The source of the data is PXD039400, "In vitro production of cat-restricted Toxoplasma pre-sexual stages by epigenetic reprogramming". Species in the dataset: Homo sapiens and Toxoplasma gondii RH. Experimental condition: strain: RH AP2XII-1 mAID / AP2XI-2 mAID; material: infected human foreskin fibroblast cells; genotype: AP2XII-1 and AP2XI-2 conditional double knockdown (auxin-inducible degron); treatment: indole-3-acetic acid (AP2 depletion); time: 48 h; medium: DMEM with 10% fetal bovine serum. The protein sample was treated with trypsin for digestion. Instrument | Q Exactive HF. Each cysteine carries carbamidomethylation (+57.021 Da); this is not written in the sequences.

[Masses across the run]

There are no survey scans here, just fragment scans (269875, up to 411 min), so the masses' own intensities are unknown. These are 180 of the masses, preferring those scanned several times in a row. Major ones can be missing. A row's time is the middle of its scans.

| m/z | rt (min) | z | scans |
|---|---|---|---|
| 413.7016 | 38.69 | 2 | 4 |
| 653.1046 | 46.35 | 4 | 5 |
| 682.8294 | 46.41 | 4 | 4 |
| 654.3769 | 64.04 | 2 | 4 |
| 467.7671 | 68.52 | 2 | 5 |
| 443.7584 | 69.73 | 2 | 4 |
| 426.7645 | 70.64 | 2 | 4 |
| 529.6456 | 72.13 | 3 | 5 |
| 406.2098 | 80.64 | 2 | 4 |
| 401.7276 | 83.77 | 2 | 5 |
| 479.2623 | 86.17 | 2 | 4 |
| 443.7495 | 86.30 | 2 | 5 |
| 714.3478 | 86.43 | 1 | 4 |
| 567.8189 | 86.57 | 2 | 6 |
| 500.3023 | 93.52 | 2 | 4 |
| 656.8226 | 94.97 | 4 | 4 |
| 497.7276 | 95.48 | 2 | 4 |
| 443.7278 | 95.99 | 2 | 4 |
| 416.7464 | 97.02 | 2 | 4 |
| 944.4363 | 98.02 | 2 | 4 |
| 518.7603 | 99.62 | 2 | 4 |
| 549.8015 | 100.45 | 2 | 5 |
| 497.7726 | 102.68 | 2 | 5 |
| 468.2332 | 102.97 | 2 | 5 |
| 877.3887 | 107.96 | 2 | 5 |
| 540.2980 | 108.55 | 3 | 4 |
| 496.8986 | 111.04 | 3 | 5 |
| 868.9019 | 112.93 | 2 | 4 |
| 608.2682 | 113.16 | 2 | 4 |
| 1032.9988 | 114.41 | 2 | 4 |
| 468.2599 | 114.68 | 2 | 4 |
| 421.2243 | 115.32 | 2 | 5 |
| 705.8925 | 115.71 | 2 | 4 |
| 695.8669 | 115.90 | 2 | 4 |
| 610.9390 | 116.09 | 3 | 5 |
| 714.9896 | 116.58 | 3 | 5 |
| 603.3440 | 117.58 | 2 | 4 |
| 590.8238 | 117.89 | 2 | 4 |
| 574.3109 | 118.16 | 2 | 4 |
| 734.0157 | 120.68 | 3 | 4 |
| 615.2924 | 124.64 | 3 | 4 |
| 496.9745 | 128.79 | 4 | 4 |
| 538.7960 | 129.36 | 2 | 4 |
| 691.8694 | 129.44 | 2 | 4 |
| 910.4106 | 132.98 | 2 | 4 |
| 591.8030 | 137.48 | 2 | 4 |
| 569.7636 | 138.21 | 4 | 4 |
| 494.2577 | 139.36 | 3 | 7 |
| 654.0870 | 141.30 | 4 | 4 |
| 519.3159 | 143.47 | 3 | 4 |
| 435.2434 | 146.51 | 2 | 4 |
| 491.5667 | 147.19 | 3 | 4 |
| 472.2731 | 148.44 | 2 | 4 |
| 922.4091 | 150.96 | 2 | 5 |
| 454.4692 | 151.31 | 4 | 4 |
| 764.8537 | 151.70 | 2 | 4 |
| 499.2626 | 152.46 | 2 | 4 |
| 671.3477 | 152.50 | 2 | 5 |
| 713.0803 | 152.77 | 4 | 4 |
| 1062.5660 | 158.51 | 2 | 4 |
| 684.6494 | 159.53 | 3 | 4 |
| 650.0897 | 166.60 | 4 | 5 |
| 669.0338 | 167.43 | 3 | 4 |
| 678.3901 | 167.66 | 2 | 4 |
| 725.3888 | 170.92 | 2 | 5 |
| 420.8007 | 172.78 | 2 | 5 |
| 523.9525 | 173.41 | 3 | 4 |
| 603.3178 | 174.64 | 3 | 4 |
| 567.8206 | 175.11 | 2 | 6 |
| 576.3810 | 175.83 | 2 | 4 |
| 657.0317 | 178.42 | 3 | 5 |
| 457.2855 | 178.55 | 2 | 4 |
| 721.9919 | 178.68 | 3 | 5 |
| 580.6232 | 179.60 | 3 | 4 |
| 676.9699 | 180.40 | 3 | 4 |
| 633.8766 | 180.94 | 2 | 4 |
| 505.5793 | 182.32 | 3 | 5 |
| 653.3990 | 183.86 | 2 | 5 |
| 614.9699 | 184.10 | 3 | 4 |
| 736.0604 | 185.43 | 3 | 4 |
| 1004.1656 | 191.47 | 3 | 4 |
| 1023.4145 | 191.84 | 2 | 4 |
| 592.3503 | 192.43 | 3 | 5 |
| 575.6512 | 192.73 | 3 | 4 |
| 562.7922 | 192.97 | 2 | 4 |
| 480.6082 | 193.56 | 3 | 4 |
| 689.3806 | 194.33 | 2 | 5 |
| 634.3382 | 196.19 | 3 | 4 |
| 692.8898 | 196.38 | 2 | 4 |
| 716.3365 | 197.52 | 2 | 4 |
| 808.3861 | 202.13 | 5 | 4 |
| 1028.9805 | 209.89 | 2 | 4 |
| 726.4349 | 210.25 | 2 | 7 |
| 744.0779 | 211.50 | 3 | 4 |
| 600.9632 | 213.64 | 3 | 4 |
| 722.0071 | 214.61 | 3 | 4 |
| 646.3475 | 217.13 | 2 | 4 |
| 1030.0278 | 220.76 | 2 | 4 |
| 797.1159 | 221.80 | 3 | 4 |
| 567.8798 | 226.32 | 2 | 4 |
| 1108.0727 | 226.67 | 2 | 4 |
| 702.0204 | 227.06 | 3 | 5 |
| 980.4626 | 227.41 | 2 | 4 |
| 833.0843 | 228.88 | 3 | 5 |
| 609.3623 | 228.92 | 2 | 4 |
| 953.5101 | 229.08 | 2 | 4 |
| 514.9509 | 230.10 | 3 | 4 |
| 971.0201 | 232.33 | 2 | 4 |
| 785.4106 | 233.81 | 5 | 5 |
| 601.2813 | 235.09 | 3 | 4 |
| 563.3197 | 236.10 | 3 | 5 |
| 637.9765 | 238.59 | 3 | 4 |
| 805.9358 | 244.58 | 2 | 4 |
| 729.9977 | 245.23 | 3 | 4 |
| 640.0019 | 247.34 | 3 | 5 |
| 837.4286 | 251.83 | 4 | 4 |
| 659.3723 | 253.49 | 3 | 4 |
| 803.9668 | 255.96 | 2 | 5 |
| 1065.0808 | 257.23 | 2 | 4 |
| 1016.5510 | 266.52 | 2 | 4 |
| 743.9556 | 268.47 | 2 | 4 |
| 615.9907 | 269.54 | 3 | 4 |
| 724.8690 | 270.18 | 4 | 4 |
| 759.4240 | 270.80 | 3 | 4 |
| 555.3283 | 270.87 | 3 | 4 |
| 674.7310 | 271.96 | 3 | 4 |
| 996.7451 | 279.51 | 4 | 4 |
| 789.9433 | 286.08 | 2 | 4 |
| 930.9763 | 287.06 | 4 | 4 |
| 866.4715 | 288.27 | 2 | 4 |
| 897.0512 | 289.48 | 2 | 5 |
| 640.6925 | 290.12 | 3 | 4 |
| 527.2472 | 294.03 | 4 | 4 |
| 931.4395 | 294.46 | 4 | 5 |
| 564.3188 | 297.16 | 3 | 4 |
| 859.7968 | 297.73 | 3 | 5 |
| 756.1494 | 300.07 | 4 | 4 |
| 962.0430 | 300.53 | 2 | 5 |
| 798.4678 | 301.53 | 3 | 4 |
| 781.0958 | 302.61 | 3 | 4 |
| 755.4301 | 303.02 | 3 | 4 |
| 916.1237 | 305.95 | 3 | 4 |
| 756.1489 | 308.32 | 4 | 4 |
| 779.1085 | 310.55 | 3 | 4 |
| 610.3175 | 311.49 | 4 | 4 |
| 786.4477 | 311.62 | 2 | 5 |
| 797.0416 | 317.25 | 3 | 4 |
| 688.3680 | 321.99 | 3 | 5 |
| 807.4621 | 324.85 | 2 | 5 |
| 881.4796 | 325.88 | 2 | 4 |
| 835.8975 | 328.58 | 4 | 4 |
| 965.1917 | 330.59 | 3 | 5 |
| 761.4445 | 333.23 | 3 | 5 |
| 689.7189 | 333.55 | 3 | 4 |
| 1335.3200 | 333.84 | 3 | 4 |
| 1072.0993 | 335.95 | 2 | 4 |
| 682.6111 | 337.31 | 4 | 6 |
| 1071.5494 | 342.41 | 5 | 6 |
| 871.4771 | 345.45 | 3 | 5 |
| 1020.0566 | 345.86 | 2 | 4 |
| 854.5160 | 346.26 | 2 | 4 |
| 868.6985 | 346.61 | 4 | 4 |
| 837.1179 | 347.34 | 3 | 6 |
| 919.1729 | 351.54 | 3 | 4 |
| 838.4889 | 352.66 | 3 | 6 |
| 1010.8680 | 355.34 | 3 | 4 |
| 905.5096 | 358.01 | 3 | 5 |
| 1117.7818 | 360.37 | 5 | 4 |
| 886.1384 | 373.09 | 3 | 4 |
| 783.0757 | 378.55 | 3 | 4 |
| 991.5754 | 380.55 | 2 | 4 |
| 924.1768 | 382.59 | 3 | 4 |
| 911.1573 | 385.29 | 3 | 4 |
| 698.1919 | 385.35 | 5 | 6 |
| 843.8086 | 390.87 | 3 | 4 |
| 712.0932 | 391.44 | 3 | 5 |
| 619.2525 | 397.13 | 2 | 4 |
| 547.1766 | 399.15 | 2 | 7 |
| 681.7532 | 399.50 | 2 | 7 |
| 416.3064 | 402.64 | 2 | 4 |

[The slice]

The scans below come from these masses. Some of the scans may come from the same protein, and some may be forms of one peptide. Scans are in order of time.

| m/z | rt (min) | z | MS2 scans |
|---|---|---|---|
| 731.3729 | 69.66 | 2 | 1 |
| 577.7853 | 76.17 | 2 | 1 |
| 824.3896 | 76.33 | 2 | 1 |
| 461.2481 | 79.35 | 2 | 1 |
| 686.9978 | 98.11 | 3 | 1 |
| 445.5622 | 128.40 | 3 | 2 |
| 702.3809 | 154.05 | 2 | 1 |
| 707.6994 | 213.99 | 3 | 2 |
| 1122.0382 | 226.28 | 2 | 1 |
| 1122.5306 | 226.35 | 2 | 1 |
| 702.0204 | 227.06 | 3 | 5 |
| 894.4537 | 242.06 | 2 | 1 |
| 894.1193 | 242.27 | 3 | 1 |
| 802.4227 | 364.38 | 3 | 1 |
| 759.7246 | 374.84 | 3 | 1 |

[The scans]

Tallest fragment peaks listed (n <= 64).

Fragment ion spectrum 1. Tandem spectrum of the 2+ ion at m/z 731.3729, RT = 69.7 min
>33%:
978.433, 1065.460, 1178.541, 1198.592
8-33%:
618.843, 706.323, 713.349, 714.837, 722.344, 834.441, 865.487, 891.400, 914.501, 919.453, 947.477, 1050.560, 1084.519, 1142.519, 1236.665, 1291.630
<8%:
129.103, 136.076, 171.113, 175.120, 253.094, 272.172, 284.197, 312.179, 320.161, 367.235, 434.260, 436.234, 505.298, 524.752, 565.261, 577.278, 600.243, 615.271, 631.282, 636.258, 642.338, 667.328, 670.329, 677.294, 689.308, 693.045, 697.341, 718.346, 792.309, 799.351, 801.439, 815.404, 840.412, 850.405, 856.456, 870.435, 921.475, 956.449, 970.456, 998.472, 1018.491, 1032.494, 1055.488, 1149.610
Putative peptide: AVLLSSGQELCER
Reliability: 0.99
From: Integrin alpha-11 (ITGA11, Q9UKX5, Homo sapiens)
Identified fragments: 1065.460 y9; 978.433 y8; 1178.541 y10; 891.400 y7; 1291.630 y11; 706.323 y5; 175.120 y1; 284.197 b3; 577.278 y4; 171.113 b2

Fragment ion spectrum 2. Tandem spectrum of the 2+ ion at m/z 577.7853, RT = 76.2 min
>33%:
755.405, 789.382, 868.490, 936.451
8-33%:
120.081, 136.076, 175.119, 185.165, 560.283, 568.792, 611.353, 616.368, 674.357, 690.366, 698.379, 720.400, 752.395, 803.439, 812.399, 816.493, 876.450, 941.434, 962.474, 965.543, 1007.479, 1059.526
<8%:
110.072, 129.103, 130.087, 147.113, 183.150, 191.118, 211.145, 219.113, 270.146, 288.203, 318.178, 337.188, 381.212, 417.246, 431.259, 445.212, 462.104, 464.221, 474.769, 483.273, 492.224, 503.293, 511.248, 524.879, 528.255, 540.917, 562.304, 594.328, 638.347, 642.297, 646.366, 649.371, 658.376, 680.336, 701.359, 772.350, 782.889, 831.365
Putative peptide: FAFN(+0.98)GNQLSR
Reliability: 0.98
From: ALG11 mannosyltransferase N-terminal domain-containing protein (TGRH88_061190, A0A7J6JWN8, Toxoplasma gondii)
Identified fragments: 789.382 y7; 936.451 y8; 674.357 y6; 1007.479 y9; 120.081 immonium F; 175.119 y1; 772.350 y7-NH3; 503.293 y4; 191.118 a2; 219.113 b2

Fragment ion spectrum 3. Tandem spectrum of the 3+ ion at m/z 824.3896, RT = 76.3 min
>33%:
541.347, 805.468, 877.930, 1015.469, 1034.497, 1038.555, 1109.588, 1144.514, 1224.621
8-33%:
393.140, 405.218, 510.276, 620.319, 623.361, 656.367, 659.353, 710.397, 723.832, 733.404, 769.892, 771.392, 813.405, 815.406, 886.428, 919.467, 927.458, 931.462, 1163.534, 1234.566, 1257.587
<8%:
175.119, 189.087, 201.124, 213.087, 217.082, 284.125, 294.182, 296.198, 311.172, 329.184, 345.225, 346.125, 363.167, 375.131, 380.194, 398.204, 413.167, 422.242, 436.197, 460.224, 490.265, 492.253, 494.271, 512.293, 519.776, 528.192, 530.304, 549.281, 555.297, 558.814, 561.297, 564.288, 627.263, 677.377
Putative peptide: SEESANVESSQVDAPHALALTCR
Reliability: 0.99
From: ALG11 mannosyltransferase N-terminal domain-containing protein (TGRH88_061190, A0A7J6JWN8, Toxoplasma gondii)
Identified fragments: 1038.555 y9; 1224.621 y11; 1109.588 y10; 877.930 y16++; 813.405 y15++; 927.458 y17++; 769.892 y14++; 733.404 y6; 620.319 y5; 549.281 y4; 175.119 y1; 519.776 y9++; 217.082 b2; 555.297 y10++; 346.125 b3; 436.197 y3; 284.125 int DAP; 189.087 a2

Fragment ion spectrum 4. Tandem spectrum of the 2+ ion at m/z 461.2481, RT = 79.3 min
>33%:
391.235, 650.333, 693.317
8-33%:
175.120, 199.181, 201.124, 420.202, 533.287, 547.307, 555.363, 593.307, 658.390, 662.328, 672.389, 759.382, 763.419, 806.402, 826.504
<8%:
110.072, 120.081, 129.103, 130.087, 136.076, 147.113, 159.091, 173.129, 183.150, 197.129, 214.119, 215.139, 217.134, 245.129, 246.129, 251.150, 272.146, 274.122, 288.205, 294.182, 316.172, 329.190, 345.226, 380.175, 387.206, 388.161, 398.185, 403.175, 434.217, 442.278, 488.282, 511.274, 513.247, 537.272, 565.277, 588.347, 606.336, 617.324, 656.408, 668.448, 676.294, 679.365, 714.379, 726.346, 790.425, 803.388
Putative peptide: GTLGMAPFK
Reliability: 0.99
From: Endonuclease IV APN (BN1205_082440, B9QDU2, Toxoplasma gondii)
Identified fragments: 650.333 y6; 391.235 y3; 763.419 y7; 593.307 y5; 129.103 y1-H2O; 147.113 y1; 294.182 y2; 120.081 immonium F; 130.087 y1-NH3; 513.247 b6-H2O
Probable second peptide in the scan: HLM(+15.99)LNPDICVR, charge 3, m/z 461.90; its peaks: 175.120 y1; 251.150 b2; 398.185 b3; 434.217 y3; 511.274 b4; 547.307 y4; 662.328 y5; 759.382 y6

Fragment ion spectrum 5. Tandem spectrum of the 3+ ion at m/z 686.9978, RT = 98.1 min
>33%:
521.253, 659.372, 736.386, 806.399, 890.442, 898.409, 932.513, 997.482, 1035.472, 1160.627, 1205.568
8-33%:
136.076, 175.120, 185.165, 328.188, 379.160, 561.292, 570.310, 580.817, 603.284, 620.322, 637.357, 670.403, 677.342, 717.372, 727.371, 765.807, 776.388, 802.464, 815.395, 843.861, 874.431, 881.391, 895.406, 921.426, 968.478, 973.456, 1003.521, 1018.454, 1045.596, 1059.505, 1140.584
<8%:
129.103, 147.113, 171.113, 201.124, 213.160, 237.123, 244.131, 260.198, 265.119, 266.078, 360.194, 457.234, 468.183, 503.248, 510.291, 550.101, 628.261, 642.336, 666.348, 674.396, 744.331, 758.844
Putative peptide: IGVCLDTCHLYSAGHDIK
Reliability: 0.99
From: Endonuclease IV APN (BN1205_082440, B9QDU2, Toxoplasma gondii)
Identified fragments: 890.442 y8; 1003.521 y9; 973.456 y17++; 895.406 y15++; 1140.584 y10; 727.371 y7; 815.395 y14++; 136.076 immonium Y; 260.198 y2; 129.103 y1-H2O; 758.844 y13++; 147.113 y1; 171.113 b2

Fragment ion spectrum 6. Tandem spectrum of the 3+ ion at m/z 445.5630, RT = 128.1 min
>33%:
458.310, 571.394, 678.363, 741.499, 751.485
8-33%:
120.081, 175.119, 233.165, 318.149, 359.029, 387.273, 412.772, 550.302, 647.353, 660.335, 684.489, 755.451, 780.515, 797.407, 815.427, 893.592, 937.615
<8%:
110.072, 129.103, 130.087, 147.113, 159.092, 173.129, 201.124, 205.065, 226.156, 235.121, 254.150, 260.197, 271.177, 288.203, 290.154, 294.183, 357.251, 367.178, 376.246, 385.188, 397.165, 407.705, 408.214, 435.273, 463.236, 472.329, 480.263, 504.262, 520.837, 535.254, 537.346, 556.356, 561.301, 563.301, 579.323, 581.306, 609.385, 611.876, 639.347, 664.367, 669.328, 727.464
Putative peptide: FIMQHPTWFK
Reliability: 0.99
From: Endonuclease IV APN (BN1205_082440, B9QDU2, Toxoplasma gondii)
Identified fragments: 678.363 y5; 815.427 y6; 120.081 immonium F; 233.165 a2; 797.407 y6-H2O; 581.306 y4; 294.183 y2; 480.263 y3; 397.165 int MQH; 110.072 immonium H; 408.214 y6++; 463.236 y3-NH3; 129.103 y1-H2O; 147.113 y1; 563.301 y4-H2O; 367.178 int PTW-H2O; 385.188 int PTW; 130.087 y1-NH3; 159.092 immonium W
Probable second peptide in the scan: M(+15.99)GLLAVLR, charge 2, m/z 444.77; its peaks: 175.119 y1; 205.065 b2; 288.203 y2; 318.149 b3; 387.273 y3; 458.310 y4; 571.394 y5; 741.499 y7

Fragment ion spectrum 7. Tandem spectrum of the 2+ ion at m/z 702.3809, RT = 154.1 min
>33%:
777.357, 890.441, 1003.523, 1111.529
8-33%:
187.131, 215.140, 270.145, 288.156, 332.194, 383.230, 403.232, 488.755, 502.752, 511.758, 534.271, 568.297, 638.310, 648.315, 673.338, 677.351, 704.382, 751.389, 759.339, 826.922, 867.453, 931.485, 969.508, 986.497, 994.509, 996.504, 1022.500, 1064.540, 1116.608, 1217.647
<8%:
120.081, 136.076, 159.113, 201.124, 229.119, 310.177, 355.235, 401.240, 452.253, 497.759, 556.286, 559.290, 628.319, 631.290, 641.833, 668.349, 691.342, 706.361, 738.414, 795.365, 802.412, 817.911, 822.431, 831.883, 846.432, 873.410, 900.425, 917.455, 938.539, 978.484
Putative peptide: SVTILLENMAGQK
Reliability: 0.99
From: Endonuclease IV APN (BN1205_082440, B9QDU2, Toxoplasma gondii)
Identified fragments: 1003.523 y9; 890.441 y8; 777.357 y7; 648.315 y6; 1217.647 y11; 1116.608 y10; 270.145 b3-H2O; 383.230 b4-H2O; 986.497 y9-NH3; 288.156 b3; 403.232 y4; 332.194 y3; 534.271 y5; 215.140 int TI; 759.339 y7-H2O; 159.113 a2; 873.410 y8-NH3; 631.290 y6-NH3; 401.240 b4; 201.124 int VT
Probable second peptide in the scan: ELYERPPHLFAIADAAYK, charge 3, m/z 702.04; its peaks: 310.177 y2; 452.253 y4; 691.342 b5; 822.431 y8; 969.508 y9; 1022.500 b8

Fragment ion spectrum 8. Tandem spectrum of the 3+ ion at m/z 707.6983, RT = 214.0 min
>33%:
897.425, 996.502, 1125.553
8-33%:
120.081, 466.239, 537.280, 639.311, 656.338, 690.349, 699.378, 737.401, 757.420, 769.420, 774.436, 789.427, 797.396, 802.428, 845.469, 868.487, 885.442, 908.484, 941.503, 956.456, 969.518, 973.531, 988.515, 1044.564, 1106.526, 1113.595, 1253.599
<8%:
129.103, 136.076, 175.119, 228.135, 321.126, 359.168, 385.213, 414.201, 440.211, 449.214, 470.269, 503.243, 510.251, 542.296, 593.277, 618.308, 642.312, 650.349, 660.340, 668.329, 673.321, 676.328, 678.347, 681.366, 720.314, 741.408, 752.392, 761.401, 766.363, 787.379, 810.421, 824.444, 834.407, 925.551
Putative peptide: NKLDANIVQEVCSLAYQR
Reliability: 0.99
From: ALG11 mannosyltransferase N-terminal domain-containing protein (TGRH88_061190, A0A7J6JWN8, Toxoplasma gondii)
Identified fragments: 897.425 y7; 1125.553 y9; 996.502 y8; 1253.599 y10; 769.420 b7; 737.401 y6; 656.338 b6; 537.280 y4; 639.311 b6-NH3; 466.239 y3; 868.487 b8; 175.119 y1; 752.392 b7-NH3; 668.329 y11-NH3++; 542.296 b5; 136.076 immonium Y; 228.135 int NI; 440.211 y7-H2O++; 618.308 y10-H2O++; 449.214 y7++; 385.213 b7++; 414.201 int LDAN

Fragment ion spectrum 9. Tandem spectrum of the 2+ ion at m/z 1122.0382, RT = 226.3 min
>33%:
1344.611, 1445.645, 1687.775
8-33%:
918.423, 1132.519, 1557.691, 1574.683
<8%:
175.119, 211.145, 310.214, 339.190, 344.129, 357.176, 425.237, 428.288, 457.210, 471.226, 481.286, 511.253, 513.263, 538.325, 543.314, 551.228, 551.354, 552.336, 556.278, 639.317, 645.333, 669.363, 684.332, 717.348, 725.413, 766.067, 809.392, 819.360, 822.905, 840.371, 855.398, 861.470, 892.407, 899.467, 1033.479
Putative peptide: DMPLVLETPDVDNSGPAMWR
Reliability: 0.90
From: Endonuclease IV APN (BN1205_082440, B9QDU2, Toxoplasma gondii)
Identified fragments: 1344.611 y12; 1687.775 y15; 1445.645 y13; 918.423 y8; 1574.683 y14; 1132.519 y10; 457.210 b4; 717.348 y6; 310.214 int PLV; 211.145 int PL; 556.278 b5; 344.129 b3; 669.363 b6; 552.336 int PLVLE; 175.119 y1

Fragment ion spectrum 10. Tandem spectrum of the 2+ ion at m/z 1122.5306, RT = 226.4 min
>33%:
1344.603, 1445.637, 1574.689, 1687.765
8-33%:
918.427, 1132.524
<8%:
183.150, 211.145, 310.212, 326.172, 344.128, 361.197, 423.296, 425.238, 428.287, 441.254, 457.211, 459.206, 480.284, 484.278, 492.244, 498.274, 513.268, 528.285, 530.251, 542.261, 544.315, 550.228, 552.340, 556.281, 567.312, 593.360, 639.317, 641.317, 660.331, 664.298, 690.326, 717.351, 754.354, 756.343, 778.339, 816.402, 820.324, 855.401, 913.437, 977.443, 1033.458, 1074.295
Putative peptide: DMPLVLETPDVDNSGPAMWR isolated at M+1
Reliability: 0.99
From: Endonuclease IV APN (BN1205_082440, B9QDU2, Toxoplasma gondii)
Identified fragments: 1344.603 y12; 1687.765 y15; 1574.689 y14; 1445.637 y13; 918.427 y8; 1132.524 y10; 717.351 y6; 1033.458 y9; 457.211 b4; 556.281 b5; 344.128 b3; 310.212 int PLV; 211.145 int PL; 660.331 y5; 664.298 y12-NH3++; 183.150 int PL-CO; 552.340 int PLVLE; 528.285 a5; 361.197 y2; 423.296 int PLVL; 492.244 y3; 441.254 int MPLV

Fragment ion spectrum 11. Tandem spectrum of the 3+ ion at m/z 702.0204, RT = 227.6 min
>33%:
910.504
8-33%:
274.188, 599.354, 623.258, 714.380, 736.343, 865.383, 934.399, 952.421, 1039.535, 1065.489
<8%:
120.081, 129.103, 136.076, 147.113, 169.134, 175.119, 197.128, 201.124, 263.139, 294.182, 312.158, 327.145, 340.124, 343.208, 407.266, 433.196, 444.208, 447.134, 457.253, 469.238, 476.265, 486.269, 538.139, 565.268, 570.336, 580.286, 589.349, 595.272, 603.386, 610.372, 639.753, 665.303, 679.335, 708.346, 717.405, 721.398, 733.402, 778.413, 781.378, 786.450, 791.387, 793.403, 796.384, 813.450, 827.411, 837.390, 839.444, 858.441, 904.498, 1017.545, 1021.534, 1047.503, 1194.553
Putative peptide: HDSPWLESLEPVDLPDVR
Reliability: 0.99
From: ALG11 mannosyltransferase N-terminal domain-containing protein (TGRH88_061190, A0A7J6JWN8, Toxoplasma gondii)
Identified fragments: 910.504 y8; 934.399 b8-H2O; 599.354 y5; 736.343 b6; 714.380 y6; 623.258 b5; 865.383 b7; 952.421 b8; 1039.535 y9; 274.188 y2; 1194.553 b10; 486.269 y4; 813.450 y7; 312.158 int PVD; 1047.503 b9-H2O; 1021.534 y9-H2O; 837.390 a7; 708.346 a6; 175.119 y1; 469.238 y4-NH3; 169.134 int PV-CO; 433.196 b7++; 201.124 int SL; 197.128 int PV; 340.124 b3

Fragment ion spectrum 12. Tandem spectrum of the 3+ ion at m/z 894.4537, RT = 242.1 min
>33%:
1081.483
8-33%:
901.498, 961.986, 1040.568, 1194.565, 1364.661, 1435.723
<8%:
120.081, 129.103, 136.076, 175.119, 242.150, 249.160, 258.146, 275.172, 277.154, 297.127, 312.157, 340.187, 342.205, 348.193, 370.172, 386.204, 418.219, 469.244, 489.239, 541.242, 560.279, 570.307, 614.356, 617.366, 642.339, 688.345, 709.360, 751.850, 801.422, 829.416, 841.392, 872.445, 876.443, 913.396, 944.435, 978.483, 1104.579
Putative peptide: ASSSLEAITGAASVAGLLPAHNEDGWR isolated at M+1
Reliability: 0.90
From: ALG11 mannosyltransferase N-terminal domain-containing protein (TGRH88_061190, A0A7J6JWN8, Toxoplasma gondii)
Identified fragments: 1081.483 y9; 1194.565 y10; 1364.661 y12; 1435.723 y13; 418.219 y3; 913.396 y7; 709.360 y13-H2O++; 175.119 y1; 541.242 y9++; 258.146 int ASV; 242.150 int AGL

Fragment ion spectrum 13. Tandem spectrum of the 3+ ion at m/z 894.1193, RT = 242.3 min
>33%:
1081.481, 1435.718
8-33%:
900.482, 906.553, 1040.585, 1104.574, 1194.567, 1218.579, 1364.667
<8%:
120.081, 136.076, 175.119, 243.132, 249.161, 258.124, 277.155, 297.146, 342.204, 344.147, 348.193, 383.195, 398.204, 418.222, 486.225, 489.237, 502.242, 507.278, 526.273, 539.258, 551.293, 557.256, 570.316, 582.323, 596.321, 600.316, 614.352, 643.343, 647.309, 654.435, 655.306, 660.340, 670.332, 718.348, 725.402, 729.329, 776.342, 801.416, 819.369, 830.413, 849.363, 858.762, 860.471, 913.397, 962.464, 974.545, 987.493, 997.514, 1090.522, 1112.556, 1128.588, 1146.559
Putative peptide: ASSSLEAITGAASVAGLLPAHNEDGWR
Reliability: 0.90
From: ALG11 mannosyltransferase N-terminal domain-containing protein (TGRH88_061190, A0A7J6JWN8, Toxoplasma gondii)
Identified fragments: 1081.481 y9; 1435.718 y13; 1364.667 y12; 1194.567 y10; 418.222 y3; 1146.559 b13; 913.397 y7; 718.348 y13++; 776.342 y6; 258.124 y4-H2O++; 557.256 b6-H2O; 175.119 y1; 243.132 int LE

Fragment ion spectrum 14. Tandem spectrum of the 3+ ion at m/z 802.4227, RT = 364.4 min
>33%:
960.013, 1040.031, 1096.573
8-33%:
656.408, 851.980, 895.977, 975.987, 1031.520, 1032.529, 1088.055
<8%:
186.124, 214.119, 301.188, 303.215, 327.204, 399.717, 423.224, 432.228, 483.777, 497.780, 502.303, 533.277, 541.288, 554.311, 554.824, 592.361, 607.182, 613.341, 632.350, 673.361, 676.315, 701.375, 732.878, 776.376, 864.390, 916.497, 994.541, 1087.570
Putative peptide: NVLCSEFEDLRDIIALVDRK
Reliability: 0.90
From: Endonuclease IV APN (BN1205_082440, B9QDU2, Toxoplasma gondii)
Identified fragments: 1096.573 y18++; 1040.031 y17++; 960.013 y16++; 656.408 y11++; 851.980 y14++; 1031.520 y17-NH3++; 1088.055 y18-NH3++; 916.497 y15++; 1087.570 y18-H2O++; 186.124 a2; 214.119 b2; 303.215 y2; 327.204 b3

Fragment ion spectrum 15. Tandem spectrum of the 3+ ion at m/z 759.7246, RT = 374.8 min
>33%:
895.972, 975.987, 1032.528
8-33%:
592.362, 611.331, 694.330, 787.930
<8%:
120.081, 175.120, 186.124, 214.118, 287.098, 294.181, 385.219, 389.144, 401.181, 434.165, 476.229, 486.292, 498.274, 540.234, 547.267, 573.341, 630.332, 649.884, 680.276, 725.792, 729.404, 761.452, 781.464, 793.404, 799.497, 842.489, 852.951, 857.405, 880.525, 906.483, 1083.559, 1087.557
Against scan 14, the neutral mass is about 128.09 Da lighter. The peaks in common include scan 14's b2. Moved by the same mass, divided by the ion's charge: that scan's y2 to 175.120 (y1 here), y11++ to 592.362 (y10++ here), y14++ to 787.930 (y13++ here), y16++ to 895.972 (y15++ here), y17++ to 975.987 (y16++ here).
Putative peptide: NVLCSEFEDLRDIIALVDR
Reliability: 0.99
From: Endonuclease IV APN (BN1205_082440, B9QDU2, Toxoplasma gondii)
Identified fragments: 1032.528 y17++; 975.987 y16++; 895.972 y15++; 592.362 y10++; 787.930 y13++; 649.884 y11++; 186.124 a2; 799.497 y7; 175.120 y1; 214.118 b2; 573.341 y5; 120.081 immonium F; 385.219 int DLR

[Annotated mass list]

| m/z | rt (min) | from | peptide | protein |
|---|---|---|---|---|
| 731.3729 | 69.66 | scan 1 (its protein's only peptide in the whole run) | AVLLSSGQELCER | ITGA11 (rests on one peptide) |
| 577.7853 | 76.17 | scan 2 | FAFN(+0.98)GNQLSR | ALG11 mannosyltransferase N-terminal domain-containing protein (A0A7J6JWN8) |
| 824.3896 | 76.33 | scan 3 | SEESANVESSQVDAPHALALTCR | ALG11 mannosyltransferase N-terminal domain-containing protein (A0A7J6JWN8) |
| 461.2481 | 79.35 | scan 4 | GTLGMAPFK | Endonuclease IV APN (B9QDU2) |
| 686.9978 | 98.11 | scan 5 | IGVCLDTCHLYSAGHDIK | Endonuclease IV APN (B9QDU2) |
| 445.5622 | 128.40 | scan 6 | FIMQHPTWFK | Endonuclease IV APN (B9QDU2) |
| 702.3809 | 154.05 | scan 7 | SVTILLENMAGQK | Endonuclease IV APN (B9QDU2) |
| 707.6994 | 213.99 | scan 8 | NKLDANIVQEVCSLAYQR | ALG11 mannosyltransferase N-terminal domain-containing protein (A0A7J6JWN8) |
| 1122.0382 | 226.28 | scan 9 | DMPLVLETPDVDNSGPAMWR | Endonuclease IV APN (B9QDU2) |
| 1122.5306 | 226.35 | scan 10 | DMPLVLETPDVDNSGPAMWR isolated at M+1 | Endonuclease IV APN (B9QDU2) |
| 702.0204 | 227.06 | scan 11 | HDSPWLESLEPVDLPDVR | ALG11 mannosyltransferase N-terminal domain-containing protein (A0A7J6JWN8) |
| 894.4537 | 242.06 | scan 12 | ASSSLEAITGAASVAGLLPAHNEDGWR isolated at M+1 | ALG11 mannosyltransferase N-terminal domain-containing protein (A0A7J6JWN8) |
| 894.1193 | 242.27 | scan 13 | ASSSLEAITGAASVAGLLPAHNEDGWR | ALG11 mannosyltransferase N-terminal domain-containing protein (A0A7J6JWN8) |
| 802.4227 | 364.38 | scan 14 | NVLCSEFEDLRDIIALVDRK | Endonuclease IV APN (B9QDU2) |
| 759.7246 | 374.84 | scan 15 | NVLCSEFEDLRDIIALVDR | Endonuclease IV APN (B9QDU2) |

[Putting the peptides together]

- Scans 2, 3, 8, 11, 12 and 13: 5 peptides of ALG11 mannosyltransferase N-terminal domain-containing protein (TGRH88_061190, A0A7J6JWN8, Toxoplasma gondii). These scans cover residues 156-173, 523-532, 690-707, 727-753 and 920-942 of its 1042 residues.
- Scans 4, 5, 6, 7, 9, 10, 14 and 15: 7 peptides of Endonuclease IV APN (BN1205_082440, B9QDU2, Toxoplasma gondii). These scans cover residues 519-551, 554-571 and 617-655 of its 667 residues.